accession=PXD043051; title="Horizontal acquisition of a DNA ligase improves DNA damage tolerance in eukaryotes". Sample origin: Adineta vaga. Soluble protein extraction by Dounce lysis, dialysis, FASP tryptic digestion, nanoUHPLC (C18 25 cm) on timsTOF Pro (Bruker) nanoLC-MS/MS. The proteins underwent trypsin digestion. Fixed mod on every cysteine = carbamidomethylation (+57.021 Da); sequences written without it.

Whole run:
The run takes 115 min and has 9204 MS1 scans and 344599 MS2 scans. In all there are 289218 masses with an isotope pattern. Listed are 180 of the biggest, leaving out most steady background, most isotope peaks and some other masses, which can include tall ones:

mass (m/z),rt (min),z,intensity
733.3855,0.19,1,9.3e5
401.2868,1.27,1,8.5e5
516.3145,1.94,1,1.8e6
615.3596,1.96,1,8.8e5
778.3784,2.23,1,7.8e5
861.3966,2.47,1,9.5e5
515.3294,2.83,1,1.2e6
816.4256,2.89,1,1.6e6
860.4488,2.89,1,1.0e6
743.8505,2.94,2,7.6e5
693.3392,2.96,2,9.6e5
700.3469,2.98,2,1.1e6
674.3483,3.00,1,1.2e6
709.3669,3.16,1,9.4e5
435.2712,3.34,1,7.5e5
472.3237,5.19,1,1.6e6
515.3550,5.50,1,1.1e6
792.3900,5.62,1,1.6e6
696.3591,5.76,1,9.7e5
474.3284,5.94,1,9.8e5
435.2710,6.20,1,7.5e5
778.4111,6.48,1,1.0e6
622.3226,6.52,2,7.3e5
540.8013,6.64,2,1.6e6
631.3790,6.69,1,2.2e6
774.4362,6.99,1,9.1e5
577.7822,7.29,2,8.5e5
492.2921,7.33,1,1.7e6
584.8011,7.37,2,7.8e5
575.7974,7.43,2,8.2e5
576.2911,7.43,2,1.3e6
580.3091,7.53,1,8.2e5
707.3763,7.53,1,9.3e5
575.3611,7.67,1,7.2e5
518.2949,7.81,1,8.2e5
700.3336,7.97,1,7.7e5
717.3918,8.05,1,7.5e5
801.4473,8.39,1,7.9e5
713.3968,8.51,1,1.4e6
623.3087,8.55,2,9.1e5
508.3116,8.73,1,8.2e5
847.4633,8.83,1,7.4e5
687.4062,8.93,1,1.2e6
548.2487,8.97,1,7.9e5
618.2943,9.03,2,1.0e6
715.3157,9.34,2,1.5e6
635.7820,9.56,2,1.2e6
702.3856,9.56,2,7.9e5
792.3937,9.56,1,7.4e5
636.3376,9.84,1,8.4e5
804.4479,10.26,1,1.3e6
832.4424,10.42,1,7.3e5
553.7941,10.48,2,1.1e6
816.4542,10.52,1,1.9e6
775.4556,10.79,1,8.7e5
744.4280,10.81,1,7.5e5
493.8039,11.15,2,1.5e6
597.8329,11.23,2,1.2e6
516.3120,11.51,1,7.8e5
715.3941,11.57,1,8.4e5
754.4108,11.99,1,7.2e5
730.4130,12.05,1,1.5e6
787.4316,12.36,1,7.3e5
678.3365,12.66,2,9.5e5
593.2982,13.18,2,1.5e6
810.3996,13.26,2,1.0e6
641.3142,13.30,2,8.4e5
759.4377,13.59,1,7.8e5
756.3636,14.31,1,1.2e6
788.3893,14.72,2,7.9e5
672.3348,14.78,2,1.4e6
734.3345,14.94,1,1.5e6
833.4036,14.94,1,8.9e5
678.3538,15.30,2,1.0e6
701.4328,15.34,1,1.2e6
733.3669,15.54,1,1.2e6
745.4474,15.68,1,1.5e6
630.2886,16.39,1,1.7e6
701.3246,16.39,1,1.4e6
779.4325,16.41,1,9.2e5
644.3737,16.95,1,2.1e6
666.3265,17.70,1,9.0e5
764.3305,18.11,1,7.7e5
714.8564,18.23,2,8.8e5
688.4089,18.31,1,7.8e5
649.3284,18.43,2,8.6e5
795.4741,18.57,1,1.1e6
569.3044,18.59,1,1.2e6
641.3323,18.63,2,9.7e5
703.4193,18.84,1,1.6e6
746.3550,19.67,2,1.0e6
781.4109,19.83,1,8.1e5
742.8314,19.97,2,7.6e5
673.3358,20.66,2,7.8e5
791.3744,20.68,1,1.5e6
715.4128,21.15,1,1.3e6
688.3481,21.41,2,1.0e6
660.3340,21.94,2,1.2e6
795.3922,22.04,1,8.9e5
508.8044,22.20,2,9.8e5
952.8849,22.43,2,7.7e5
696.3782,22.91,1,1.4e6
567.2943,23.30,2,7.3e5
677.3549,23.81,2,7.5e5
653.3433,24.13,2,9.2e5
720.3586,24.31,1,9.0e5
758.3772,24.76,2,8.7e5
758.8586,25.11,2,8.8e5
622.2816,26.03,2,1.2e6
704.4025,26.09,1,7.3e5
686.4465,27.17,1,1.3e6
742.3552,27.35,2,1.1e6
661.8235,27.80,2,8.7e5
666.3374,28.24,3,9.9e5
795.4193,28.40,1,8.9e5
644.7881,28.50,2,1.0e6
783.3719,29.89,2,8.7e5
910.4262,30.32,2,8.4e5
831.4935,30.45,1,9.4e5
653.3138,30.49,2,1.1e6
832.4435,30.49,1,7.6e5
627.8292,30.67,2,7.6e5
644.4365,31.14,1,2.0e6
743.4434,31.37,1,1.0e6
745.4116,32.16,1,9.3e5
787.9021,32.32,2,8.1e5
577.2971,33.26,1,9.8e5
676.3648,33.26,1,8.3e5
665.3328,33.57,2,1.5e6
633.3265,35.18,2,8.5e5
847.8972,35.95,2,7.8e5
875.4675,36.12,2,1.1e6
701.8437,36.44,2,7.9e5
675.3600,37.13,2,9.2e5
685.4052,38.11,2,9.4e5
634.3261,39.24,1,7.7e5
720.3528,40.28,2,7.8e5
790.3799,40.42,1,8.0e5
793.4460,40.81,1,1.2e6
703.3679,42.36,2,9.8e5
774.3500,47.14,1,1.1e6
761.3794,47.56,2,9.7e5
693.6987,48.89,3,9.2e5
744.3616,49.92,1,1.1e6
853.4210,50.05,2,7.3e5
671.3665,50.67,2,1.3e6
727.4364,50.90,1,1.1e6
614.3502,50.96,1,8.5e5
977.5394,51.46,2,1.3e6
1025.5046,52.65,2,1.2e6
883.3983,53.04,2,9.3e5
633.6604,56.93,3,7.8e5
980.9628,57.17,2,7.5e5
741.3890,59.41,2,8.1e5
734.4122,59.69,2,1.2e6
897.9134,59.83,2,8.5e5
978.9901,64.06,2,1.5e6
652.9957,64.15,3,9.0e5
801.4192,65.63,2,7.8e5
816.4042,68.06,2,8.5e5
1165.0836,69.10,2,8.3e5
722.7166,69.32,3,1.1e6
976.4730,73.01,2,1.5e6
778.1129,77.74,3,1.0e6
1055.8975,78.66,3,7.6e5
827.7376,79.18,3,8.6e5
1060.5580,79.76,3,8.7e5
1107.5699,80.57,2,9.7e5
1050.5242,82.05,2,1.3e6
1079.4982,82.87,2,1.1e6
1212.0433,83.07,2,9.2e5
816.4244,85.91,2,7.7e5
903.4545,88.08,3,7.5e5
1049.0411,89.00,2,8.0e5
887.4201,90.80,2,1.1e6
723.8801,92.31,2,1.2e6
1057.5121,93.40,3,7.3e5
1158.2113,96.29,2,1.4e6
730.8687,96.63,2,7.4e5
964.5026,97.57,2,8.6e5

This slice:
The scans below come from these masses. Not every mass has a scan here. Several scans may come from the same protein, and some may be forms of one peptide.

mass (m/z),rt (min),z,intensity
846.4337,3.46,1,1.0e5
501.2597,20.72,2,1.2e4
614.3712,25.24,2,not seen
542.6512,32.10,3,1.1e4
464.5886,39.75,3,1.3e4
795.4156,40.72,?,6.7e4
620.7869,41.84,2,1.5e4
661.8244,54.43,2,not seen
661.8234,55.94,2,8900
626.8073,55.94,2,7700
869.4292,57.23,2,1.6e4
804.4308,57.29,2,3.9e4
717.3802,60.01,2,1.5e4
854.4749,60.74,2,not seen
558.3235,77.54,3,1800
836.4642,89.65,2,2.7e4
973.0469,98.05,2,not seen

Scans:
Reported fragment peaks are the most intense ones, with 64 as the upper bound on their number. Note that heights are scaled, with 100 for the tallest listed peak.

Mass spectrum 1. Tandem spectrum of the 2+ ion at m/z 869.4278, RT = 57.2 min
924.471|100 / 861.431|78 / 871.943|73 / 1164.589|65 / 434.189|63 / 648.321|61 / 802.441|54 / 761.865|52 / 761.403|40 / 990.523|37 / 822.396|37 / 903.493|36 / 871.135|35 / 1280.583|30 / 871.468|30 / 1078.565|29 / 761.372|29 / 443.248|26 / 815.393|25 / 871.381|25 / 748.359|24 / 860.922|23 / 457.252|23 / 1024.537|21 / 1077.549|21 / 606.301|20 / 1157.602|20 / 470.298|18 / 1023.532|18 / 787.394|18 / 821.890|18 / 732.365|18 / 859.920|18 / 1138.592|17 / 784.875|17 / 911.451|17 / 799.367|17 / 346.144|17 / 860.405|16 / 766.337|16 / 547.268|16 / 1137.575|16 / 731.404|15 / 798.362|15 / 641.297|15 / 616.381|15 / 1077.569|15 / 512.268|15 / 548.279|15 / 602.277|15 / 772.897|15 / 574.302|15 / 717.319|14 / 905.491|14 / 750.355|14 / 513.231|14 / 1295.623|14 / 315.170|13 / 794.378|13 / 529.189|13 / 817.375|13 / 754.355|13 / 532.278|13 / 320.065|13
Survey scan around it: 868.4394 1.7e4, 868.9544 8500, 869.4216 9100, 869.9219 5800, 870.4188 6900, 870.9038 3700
Labelled peaks:
443.248  b4+
616.381  y6+
648.321  y13++
731.404  y7+
748.359  b7+
754.355  y15-H2O++
802.441  y8+
817.375  b8-H2O+
860.922  precursor-NH3++
903.493  y9+
990.523  y10+
1077.549  y11+
1164.589  y12+
1295.623  y13+
Sequences that fit:
  LVETMSSSTADALGLSR [probable]
Source protein: a variant or close relative of PRKCA-binding protein (BJG266_LOCUS34448, A0A818M421, Adineta steineri)

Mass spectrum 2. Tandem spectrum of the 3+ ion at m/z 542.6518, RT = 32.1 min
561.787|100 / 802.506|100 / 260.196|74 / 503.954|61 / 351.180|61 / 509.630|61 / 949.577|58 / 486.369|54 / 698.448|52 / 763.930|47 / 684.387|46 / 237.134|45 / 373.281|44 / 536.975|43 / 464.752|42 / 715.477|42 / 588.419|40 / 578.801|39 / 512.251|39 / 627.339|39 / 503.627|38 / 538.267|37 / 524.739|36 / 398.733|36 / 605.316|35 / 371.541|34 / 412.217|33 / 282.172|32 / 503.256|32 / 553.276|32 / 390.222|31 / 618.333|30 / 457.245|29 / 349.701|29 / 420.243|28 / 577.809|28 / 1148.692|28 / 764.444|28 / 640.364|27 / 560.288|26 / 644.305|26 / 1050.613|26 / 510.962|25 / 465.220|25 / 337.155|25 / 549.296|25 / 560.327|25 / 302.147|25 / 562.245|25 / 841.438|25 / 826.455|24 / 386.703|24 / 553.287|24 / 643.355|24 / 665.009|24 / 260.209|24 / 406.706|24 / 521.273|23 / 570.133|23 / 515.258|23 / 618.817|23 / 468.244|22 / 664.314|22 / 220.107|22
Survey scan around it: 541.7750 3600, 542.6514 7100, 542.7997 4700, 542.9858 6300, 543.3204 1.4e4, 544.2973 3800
Labelled peaks:
237.134  b2+
260.196  y2+
351.180  b3+
373.281  y3+
486.369  y4+
509.630  y13+++
536.975  precursor-NH3+++
561.787  b10-H2O++
618.333  b11-H2O++
618.817  b11-NH3++
627.339  b11++
698.448  y6-NH3+
715.477  y6+
763.930  y13++
802.506  y7+
949.577  y8+
1050.613  y9+
Sequences that fit:
  VHNKPTFSQTILLK [secure]
Source protein: Uncharacterized protein (EDS130_LOCUS19430, A0A814NCM3, Adineta ricciae)

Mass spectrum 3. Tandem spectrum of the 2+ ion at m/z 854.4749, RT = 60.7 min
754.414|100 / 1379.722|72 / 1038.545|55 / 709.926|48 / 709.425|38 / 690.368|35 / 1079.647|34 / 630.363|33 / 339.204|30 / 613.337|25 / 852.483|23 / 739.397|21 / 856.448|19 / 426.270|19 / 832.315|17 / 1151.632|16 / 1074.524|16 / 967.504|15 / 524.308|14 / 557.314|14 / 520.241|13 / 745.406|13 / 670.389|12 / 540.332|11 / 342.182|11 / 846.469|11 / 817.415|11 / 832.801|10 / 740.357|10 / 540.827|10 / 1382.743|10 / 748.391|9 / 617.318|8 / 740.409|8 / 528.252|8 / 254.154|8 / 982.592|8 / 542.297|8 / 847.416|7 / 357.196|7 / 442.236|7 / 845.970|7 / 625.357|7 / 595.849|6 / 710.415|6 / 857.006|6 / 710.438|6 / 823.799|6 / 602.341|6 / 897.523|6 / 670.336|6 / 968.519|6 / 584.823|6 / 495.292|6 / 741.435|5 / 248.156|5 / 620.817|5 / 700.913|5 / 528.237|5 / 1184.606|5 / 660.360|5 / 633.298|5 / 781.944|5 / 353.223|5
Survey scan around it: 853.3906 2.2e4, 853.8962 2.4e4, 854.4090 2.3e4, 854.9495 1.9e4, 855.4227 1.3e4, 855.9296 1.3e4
Labelled peaks:
248.156  y2+
357.196  internal KPM
426.270  b4+
524.308  y4+
528.252  internal PMIAD
542.297  b10++
557.314  b5+
625.357  y5+
670.389  b6+
690.368  y12++
739.397  y6+
741.435  b7+
745.406  y13-H2O++
754.414  y13++
845.970  precursor-NH3++
846.469  precursor-NH3++ 13C
852.483  y7+
856.448  b8+
967.504  y8+
1038.545  y9+
1151.632  y10+
1379.722  y12+
Sequences that fit:
  TVKPMIADLNTYLTK [secure]
Source protein: PRKCA-binding protein (BJG266_LOCUS34448, A0A818M421, Adineta steineri)

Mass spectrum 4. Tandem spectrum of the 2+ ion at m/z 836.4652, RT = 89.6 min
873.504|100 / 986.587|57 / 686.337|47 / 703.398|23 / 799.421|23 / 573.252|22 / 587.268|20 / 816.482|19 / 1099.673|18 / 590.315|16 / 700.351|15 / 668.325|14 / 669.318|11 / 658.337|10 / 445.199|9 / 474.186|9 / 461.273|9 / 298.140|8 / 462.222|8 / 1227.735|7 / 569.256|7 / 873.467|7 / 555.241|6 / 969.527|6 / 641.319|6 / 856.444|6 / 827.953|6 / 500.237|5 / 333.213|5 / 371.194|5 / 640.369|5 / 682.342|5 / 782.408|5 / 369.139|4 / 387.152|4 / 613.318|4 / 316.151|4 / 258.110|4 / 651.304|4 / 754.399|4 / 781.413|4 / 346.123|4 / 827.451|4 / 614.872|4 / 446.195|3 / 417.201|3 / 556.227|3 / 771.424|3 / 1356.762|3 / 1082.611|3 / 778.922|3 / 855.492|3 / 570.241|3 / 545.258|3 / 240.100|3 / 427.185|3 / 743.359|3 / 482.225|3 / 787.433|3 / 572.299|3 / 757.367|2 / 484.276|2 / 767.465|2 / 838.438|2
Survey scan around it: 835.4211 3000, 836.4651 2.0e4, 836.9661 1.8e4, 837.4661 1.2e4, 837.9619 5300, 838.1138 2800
Labelled peaks: no ion series assigned
Sequences that fit: no confident match

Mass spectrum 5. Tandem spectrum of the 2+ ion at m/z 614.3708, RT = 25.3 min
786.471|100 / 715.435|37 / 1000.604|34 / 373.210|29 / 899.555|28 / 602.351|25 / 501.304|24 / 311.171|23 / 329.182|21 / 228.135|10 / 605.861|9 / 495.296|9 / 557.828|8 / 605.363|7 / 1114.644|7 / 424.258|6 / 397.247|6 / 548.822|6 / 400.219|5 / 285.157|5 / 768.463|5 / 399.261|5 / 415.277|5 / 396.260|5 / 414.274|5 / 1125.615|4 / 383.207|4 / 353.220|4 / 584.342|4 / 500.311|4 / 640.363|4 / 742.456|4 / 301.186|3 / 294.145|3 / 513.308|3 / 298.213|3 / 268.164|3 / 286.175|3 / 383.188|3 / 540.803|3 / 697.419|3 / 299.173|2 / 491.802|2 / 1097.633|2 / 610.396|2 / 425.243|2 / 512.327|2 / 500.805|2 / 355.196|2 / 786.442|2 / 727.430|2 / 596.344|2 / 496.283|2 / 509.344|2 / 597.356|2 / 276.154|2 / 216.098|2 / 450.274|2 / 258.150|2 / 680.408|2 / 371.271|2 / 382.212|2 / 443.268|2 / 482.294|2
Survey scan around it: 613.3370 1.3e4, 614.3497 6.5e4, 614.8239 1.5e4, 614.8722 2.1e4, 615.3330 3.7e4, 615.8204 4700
Labelled peaks:
216.098  internal NT
228.135  b2+
268.164  internal TIA-H2O
276.154  y2+
286.175  internal TIA
298.213  internal IAL
301.186  a3+
311.171  b3-H2O+
329.182  b3+
355.196  y3-H2O+
373.210  y3+
399.261  internal TIAL
400.219  internal NTIA
414.274  internal ALTK
424.258  b4-H2O+
425.243  b4-NH3+
491.802  y9-H2O++
495.296  b5-H2O+
496.283  b5-NH3+
500.805  y9++
501.304  y4+
513.308  b5+
548.822  y10-H2O++
557.828  y10++
584.342  y5-H2O+
602.351  y5+
605.363  precursor-H2O++
605.861  precursor-NH3++
697.419  y6-H2O+
715.435  y6+
727.430  b7+
768.463  y7-H2O+
786.471  y7+
899.555  y8+
1000.604  y9+
1097.633  y10-NH3+
1114.644  y10+
Sequences that fit:
  LNTIALTKPEK [secure]
Source protein: Programmed cell death protein 5 (XAT740_LOCUS39421, A0A815SZK3, Adineta ricciae)

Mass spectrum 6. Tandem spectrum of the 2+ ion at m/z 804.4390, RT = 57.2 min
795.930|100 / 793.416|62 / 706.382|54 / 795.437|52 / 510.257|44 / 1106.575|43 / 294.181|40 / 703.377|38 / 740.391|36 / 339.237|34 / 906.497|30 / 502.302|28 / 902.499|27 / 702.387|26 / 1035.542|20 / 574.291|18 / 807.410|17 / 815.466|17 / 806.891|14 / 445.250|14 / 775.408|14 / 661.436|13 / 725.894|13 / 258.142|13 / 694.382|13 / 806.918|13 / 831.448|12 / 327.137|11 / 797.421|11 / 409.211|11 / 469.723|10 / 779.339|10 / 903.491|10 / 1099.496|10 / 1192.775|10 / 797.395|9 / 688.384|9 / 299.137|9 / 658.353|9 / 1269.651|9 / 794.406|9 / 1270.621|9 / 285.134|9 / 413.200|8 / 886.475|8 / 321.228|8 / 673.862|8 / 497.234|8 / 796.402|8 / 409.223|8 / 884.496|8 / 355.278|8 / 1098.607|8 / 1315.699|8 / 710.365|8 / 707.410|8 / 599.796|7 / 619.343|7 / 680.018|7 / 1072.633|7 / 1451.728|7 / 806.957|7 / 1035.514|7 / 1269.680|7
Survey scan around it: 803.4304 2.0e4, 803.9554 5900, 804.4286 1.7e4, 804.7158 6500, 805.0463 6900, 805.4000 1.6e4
Labelled peaks:
294.181  y2+
321.228  b3-H2O+
339.237  b3+
409.211  y3+
502.302  b4+
510.257  y4+
574.291  internal PIYAE
702.387  b6+
706.382  y6+
740.391  y13++
775.408  y7-H2O+
793.416  y7+
795.437  precursor-H2O++
795.930  precursor-NH3++
815.466  b7+
884.496  b8-H2O+
902.499  b8+
906.497  y8+
1035.542  y9+
1098.607  b10+
1106.575  y10+
1269.651  y11+
Sequences that fit:
  KPIYAELSPVTDFK [secure]
Source protein: Uncharacterized protein (EDS130_LOCUS19430, A0A814NCM3, Adineta ricciae)

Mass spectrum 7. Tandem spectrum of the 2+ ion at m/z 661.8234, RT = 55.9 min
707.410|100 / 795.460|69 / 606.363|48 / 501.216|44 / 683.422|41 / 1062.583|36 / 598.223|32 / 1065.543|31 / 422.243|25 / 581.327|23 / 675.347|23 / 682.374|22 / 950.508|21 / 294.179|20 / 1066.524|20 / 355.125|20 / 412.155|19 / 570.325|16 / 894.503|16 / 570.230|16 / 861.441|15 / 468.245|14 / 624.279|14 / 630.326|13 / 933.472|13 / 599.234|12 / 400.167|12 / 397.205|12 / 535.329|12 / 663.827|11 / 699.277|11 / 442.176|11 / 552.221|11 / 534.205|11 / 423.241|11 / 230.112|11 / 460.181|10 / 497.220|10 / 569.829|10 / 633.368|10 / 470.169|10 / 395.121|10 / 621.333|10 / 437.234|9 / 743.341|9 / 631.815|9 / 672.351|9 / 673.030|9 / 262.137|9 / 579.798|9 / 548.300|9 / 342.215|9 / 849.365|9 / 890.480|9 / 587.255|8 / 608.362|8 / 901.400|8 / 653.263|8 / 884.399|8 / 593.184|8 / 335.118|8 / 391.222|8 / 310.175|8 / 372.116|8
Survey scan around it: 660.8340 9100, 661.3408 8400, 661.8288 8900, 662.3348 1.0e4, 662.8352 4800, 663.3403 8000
Labelled peaks:
294.179  y2+
355.125  b3-H2O+
422.243  y3+
535.329  y4+
598.223  b5-H2O+
606.363  y5+
699.277  b6-H2O+
707.410  y6+
901.400  b8+
933.472  y8-NH3+
950.508  y8+
Sequences that fit:
  EENGWTAIQFK [secure]
Source protein: DOMON domain-containing protein (EDS130_LOCUS12545, A0A814DFL2, Adineta ricciae)

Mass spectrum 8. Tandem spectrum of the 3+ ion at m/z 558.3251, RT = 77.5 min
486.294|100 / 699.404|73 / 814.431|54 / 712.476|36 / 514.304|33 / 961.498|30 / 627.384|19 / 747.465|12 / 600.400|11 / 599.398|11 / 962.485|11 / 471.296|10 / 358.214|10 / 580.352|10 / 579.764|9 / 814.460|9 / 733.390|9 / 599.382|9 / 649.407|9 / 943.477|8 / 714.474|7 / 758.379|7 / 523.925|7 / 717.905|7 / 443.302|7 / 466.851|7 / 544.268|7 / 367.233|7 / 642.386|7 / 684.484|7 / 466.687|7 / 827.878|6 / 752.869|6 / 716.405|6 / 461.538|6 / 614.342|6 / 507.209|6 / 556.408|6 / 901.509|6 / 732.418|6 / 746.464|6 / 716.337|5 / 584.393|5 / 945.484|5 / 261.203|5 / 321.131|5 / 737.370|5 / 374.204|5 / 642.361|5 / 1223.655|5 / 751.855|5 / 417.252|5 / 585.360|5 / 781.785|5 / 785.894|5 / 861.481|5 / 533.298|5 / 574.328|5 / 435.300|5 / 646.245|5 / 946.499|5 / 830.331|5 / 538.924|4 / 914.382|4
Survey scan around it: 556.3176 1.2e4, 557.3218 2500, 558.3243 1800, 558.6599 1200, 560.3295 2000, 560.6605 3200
Labelled peaks:
358.214  internal PIF
435.300  b4-NH3+
471.296  internal PIFI
486.294  y4+
585.360  y5+
599.398  b5+
642.386  y6+
684.484  a6+
699.404  y7+
712.476  b6+
716.405  y13++
733.390  internal PIFIFD
814.431  y8+
943.477  y9-H2O+
961.498  y9+
Sequences that fit:
  IKPIFIFDGGVPELK [secure]
Source protein: Uncharacterized protein (XAT740_LOCUS22059, A0A814U689, Adineta ricciae)

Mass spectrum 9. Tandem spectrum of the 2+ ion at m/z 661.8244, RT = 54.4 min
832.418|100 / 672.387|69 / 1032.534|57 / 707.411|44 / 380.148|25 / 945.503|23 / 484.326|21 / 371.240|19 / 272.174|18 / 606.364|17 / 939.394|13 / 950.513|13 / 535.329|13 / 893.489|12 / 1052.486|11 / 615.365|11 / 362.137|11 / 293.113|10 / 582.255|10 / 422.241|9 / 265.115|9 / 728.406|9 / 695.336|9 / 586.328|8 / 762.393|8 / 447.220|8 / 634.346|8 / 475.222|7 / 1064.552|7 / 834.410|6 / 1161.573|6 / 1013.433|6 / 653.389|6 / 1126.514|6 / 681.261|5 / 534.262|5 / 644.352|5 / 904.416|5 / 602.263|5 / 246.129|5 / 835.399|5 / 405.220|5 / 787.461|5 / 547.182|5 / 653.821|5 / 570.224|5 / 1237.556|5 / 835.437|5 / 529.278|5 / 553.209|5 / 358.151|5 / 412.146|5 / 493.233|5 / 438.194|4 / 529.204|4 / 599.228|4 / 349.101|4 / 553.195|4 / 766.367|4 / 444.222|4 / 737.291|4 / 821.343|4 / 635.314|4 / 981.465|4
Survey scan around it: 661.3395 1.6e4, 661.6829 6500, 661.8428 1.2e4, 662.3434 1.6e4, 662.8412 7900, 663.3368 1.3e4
The same precursor as scan 7, but 2 min earlier. Shared peaks include scan 7's y3+, y4+, y5+, y6+ and y8+.
Labelled peaks:
412.146  b4-H2O+
422.241  y3+
535.329  y4+
606.364  y5+
707.411  y6+
893.489  y7+
950.513  y8+
1064.552  y9+
Sequences that fit:
  EENGWTAIQFK [secure]
Source protein: DOMON domain-containing protein (EDS130_LOCUS12545, A0A814DFL2, Adineta ricciae)

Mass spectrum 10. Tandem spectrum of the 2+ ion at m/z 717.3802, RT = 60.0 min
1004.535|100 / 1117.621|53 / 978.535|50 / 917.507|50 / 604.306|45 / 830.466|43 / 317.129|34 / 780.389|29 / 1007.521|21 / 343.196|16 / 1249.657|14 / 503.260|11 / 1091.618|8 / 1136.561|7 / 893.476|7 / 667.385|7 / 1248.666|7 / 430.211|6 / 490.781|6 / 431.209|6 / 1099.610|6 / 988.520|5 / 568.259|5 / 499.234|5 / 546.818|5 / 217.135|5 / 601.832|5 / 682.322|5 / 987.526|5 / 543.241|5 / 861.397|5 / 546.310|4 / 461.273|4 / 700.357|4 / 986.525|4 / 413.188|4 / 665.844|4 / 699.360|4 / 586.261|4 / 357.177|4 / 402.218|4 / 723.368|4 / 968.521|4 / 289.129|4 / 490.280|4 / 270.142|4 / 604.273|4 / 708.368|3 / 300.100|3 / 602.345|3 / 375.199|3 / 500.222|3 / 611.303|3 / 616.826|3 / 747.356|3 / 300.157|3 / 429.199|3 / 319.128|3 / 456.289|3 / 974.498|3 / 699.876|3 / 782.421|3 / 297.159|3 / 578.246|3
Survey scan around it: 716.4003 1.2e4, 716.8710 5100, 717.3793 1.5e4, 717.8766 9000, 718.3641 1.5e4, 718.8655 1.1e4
Labelled peaks:
289.129  a3+
300.100  b3-NH3+
317.129  b3+
343.196  internal LTQ
375.199  y3+
402.218  a4+
413.188  b4-NH3+
430.211  b4+
499.234  b5-H2O+
500.222  b5-NH3+
503.260  y4+
586.261  b6-H2O+
604.273  b6+
604.306  y5+
699.360  b7-H2O+
700.357  y6-NH3+
708.368  precursor-H2O++
830.466  y7+
917.507  y8+
986.525  y9-H2O+
987.526  y9-NH3+
1004.535  y9+
1099.610  y10-H2O+
1117.621  y10+
1248.666  y11+
Sequences that fit:
  NAMLSSLLTQEAR [secure]
Source protein: Programmed cell death protein 5 (XAT740_LOCUS39421, A0A815SZK3, Adineta ricciae)

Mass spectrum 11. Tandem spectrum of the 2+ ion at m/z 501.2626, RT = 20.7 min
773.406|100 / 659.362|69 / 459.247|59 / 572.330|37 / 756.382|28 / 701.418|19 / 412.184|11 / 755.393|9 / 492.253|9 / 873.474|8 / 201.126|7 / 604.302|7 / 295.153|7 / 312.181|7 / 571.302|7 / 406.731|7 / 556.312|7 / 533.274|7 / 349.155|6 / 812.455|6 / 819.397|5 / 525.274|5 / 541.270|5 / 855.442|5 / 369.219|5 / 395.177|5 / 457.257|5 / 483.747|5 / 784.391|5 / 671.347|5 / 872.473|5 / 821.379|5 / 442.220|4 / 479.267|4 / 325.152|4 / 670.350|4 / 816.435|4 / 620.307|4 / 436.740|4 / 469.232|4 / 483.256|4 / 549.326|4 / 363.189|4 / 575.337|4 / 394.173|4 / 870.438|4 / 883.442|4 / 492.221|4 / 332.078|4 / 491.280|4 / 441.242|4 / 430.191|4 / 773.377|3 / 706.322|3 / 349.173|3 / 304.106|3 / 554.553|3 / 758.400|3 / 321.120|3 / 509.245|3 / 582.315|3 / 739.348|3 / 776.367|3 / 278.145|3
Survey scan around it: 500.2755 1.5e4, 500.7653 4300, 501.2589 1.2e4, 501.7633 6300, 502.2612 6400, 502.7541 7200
Labelled peaks:
201.126  a2+
295.153  y2-NH3+
312.181  y2+
325.152  b3-H2O+
412.184  b4-H2O+
430.191  b4+
436.740  y7++
442.220  y3-NH3+
459.247  y3+
492.253  precursor-H2O++
572.330  y4+
659.362  y5+
755.393  y6-H2O+
756.382  y6-NH3+
773.406  y6+
855.442  y7-NH3+
872.473  y7+
Sequences that fit:
  EVNSIFHR [secure]
Source protein: Uncharacterized protein (EDS130_LOCUS4250, A0A815YT60, Adineta ricciae)

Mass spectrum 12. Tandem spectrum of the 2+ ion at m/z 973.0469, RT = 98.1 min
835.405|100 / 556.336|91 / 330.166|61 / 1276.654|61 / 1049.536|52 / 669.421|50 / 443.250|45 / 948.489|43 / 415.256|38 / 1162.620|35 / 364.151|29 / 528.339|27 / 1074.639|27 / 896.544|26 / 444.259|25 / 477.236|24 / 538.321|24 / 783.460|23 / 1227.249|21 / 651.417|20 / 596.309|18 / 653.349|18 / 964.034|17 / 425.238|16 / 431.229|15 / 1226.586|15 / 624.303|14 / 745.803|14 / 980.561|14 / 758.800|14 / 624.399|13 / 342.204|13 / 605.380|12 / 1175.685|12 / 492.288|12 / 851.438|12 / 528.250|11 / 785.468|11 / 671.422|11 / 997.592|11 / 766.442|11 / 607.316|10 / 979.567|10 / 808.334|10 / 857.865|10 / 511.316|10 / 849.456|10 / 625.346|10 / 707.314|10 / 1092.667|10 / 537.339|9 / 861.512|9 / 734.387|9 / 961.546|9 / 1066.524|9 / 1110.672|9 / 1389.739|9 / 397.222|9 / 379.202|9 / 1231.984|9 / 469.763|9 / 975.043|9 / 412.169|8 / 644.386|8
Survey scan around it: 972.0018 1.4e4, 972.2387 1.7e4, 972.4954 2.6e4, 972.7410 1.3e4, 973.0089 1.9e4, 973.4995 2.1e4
Labelled peaks:
330.166  b3+
415.256  a4+
425.238  b4-H2O+
443.250  b4+
528.339  a5+
538.321  b5-H2O+
556.336  b5+
651.417  b6-H2O+
669.421  b6+
766.442  b7-NH3+
783.460  b7+
964.034  precursor-H2O++
1162.620  y10+
1276.654  y11+
1389.739  y12+
Sequences that fit:
  SIELLLNGNTCKTVLNR [uncertain]
Source protein: G-protein coupled receptors family 1 profile domain-containing protein (EDS130_LOCUS16359, A0A814INB1, Adineta ricciae), if the peptide is right

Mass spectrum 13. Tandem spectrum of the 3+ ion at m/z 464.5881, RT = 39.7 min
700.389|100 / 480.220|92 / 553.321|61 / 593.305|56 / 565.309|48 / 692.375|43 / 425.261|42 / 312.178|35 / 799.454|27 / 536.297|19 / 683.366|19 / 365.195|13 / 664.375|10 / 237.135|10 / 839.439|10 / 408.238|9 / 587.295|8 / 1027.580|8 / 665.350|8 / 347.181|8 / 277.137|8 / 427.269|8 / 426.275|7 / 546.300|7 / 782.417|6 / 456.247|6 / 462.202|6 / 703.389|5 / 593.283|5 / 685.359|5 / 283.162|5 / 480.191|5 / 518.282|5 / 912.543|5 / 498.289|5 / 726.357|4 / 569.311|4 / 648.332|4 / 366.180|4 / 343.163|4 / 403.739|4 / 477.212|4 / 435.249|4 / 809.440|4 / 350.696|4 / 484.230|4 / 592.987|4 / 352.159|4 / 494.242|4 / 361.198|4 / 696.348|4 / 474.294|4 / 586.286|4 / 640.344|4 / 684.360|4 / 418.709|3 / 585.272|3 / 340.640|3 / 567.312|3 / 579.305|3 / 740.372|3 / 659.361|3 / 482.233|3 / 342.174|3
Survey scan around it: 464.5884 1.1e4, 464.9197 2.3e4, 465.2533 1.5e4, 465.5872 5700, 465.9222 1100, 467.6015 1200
Labelled peaks:
237.135  b2+
312.178  y2+
343.163  internal VQD
347.181  b3-H2O+
350.696  y5++
365.195  b3+
408.238  y3-NH3+
425.261  y3+
456.247  internal VQDI
480.220  b4+
536.297  y4-NH3+
553.321  y4+
565.309  a5+
569.311  y9-H2O++
593.305  b5+
664.375  a6+
683.366  y5-NH3+
692.375  b6+
700.389  y5+
799.454  y6+
839.439  b7+
912.543  y7+
1027.580  y8+
Sequences that fit:
  HVQDIVFQLHR [secure]
Source protein: PRKCA-binding protein (BJG266_LOCUS34448, A0A818M421, Adineta steineri)

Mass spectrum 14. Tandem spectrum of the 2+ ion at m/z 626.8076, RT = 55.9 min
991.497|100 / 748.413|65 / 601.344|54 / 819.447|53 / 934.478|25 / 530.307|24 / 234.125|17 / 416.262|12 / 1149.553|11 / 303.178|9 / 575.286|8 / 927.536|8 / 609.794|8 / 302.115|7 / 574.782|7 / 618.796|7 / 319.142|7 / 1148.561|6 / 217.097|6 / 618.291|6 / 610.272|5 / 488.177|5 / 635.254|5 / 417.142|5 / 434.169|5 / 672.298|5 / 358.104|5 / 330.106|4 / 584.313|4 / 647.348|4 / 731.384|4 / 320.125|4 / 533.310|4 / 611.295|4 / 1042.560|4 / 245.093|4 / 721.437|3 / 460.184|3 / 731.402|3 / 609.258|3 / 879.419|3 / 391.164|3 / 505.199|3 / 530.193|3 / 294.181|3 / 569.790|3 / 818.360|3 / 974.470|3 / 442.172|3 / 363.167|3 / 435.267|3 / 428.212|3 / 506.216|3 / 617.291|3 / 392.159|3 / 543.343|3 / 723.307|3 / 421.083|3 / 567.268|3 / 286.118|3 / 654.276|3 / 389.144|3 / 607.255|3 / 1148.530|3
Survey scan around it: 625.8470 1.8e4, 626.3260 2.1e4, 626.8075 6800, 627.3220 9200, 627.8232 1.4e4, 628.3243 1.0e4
Labelled peaks:
234.125  a2+
245.093  b2-NH3+
302.115  b3-NH3+
303.178  y3+
319.142  b3+
320.125  internal FGD
391.164  internal FGDA
416.262  y4+
417.142  b4-NH3+
434.169  b4+
488.177  b5-NH3+
530.307  y5+
569.790  y11++
584.313  y6-NH3+
601.344  y6+
618.291  precursor-NH3++
618.796  precursor-NH3++ 13C
635.254  b6-NH3+
723.307  b7+
731.384  y7-NH3+
748.413  y7+
819.447  y8+
934.478  y9+
974.470  y10-NH3+
991.497  y10+
Sequences that fit:
  NFGDAFANIGAR [secure]
Source protein: PRKCA-binding protein (BJG266_LOCUS34448, A0A818M421, Adineta steineri)

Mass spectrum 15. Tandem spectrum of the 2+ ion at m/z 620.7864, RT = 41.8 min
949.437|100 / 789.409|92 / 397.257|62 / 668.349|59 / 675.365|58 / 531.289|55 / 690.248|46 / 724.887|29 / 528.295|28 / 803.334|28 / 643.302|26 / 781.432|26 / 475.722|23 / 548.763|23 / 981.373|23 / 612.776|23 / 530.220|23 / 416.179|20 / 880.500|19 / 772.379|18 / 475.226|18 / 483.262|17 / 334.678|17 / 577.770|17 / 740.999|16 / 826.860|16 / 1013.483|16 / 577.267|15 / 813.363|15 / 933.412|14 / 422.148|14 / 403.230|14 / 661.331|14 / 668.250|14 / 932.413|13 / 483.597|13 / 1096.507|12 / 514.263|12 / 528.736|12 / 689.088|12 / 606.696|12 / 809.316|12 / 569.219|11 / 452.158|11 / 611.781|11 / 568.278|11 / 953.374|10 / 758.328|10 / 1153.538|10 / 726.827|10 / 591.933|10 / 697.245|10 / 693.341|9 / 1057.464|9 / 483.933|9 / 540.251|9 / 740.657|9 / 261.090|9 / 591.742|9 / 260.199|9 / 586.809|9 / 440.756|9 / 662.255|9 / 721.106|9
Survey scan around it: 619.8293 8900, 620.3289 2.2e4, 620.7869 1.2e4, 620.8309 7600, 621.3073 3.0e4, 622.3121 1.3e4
Labelled peaks:
260.199  y2+
397.257  y3+
416.179  internal FMH
422.148  internal FCN
452.158  b4+
475.226  y7++
528.295  y4+
530.220  internal NFMH
540.251  y8-NH3++
548.763  y8++
569.219  internal FCNF
577.267  y9++
577.770  y9++ 13C
611.781  precursor-H2O++
675.365  y5+
772.379  y6-NH3+
789.409  y6+
932.413  y7-NH3+
933.412  y7-NH3+ 13C
949.437  y7+
953.374  a8+
981.373  b8+
1096.507  y8+
1153.538  y9+
Sequences that fit:
  SGFCNFMHIK [secure]
Source protein: Uncharacterized protein (EDS130_LOCUS19430, A0A814NCM3, Adineta ricciae)
Likely interfering peptide: AMEQHCGGDRPYIHPNQLDVLHQEVR (5+), giving y3+ 403.230, y4+ 531.289, y5+ 668.349, y6+ 781.432, y7+ 880.500

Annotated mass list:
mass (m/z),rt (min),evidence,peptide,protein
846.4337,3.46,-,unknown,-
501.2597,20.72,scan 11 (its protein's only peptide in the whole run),EVNSIFHR,Uncharacterized protein (A0A815YT60) (rests on one peptide)
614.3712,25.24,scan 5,LNTIALTKPEK,Programmed cell death protein 5 (A0A815SZK3)
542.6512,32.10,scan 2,VHNKPTFSQTILLK,Uncharacterized protein (A0A814NCM3)
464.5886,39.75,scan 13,HVQDIVFQLHR,PRKCA-binding protein (A0A818M421)
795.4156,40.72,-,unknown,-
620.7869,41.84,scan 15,SGFCNFMHIK,Uncharacterized protein (A0A814NCM3)
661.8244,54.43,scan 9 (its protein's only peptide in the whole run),EENGWTAIQFK,DOMON domain-containing protein (A0A814DFL2) (rests on one peptide)
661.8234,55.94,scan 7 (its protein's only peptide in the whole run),EENGWTAIQFK,DOMON domain-containing protein (A0A814DFL2) (rests on one peptide)
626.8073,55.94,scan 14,NFGDAFANIGAR,PRKCA-binding protein (A0A818M421)
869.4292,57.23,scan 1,LVETMSSSTADALGLSR,a variant or close relative of PRKCA-binding protein (A0A818M421)
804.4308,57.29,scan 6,KPIYAELSPVTDFK,Uncharacterized protein (A0A814NCM3)
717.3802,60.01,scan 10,NAMLSSLLTQEAR,Programmed cell death protein 5 (A0A815SZK3)
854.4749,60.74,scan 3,TVKPMIADLNTYLTK,PRKCA-binding protein (A0A818M421)
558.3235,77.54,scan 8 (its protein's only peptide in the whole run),IKPIFIFDGGVPELK,Uncharacterized protein (A0A814U689) (rests on one peptide)
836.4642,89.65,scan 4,unknown,-
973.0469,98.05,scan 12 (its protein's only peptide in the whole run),SIELLLNGNTCKTVLNR (uncertain),"G-protein coupled receptors family 1 profile domain-containing protein (A0A814INB1), if the peptide is right (rests on one peptide)"

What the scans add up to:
- Scans 1, 3, 13 and 14: 4 peptides of PRKCA-binding protein (BJG266_LOCUS34448, A0A818M421, Adineta steineri) or of its close relatives.
- Scans 2, 6 and 15: 3 peptides of Uncharacterized protein (EDS130_LOCUS19430, A0A814NCM3, Adineta ricciae). These scans cover residues 36-49, 144-157 and 172-181 of its 215 residues.
- Scans 5 and 10: 2 peptides of Programmed cell death protein 5 (XAT740_LOCUS39421, A0A815SZK3, Adineta ricciae). These scans cover residues 47-59 and 62-72 of its 130 residues.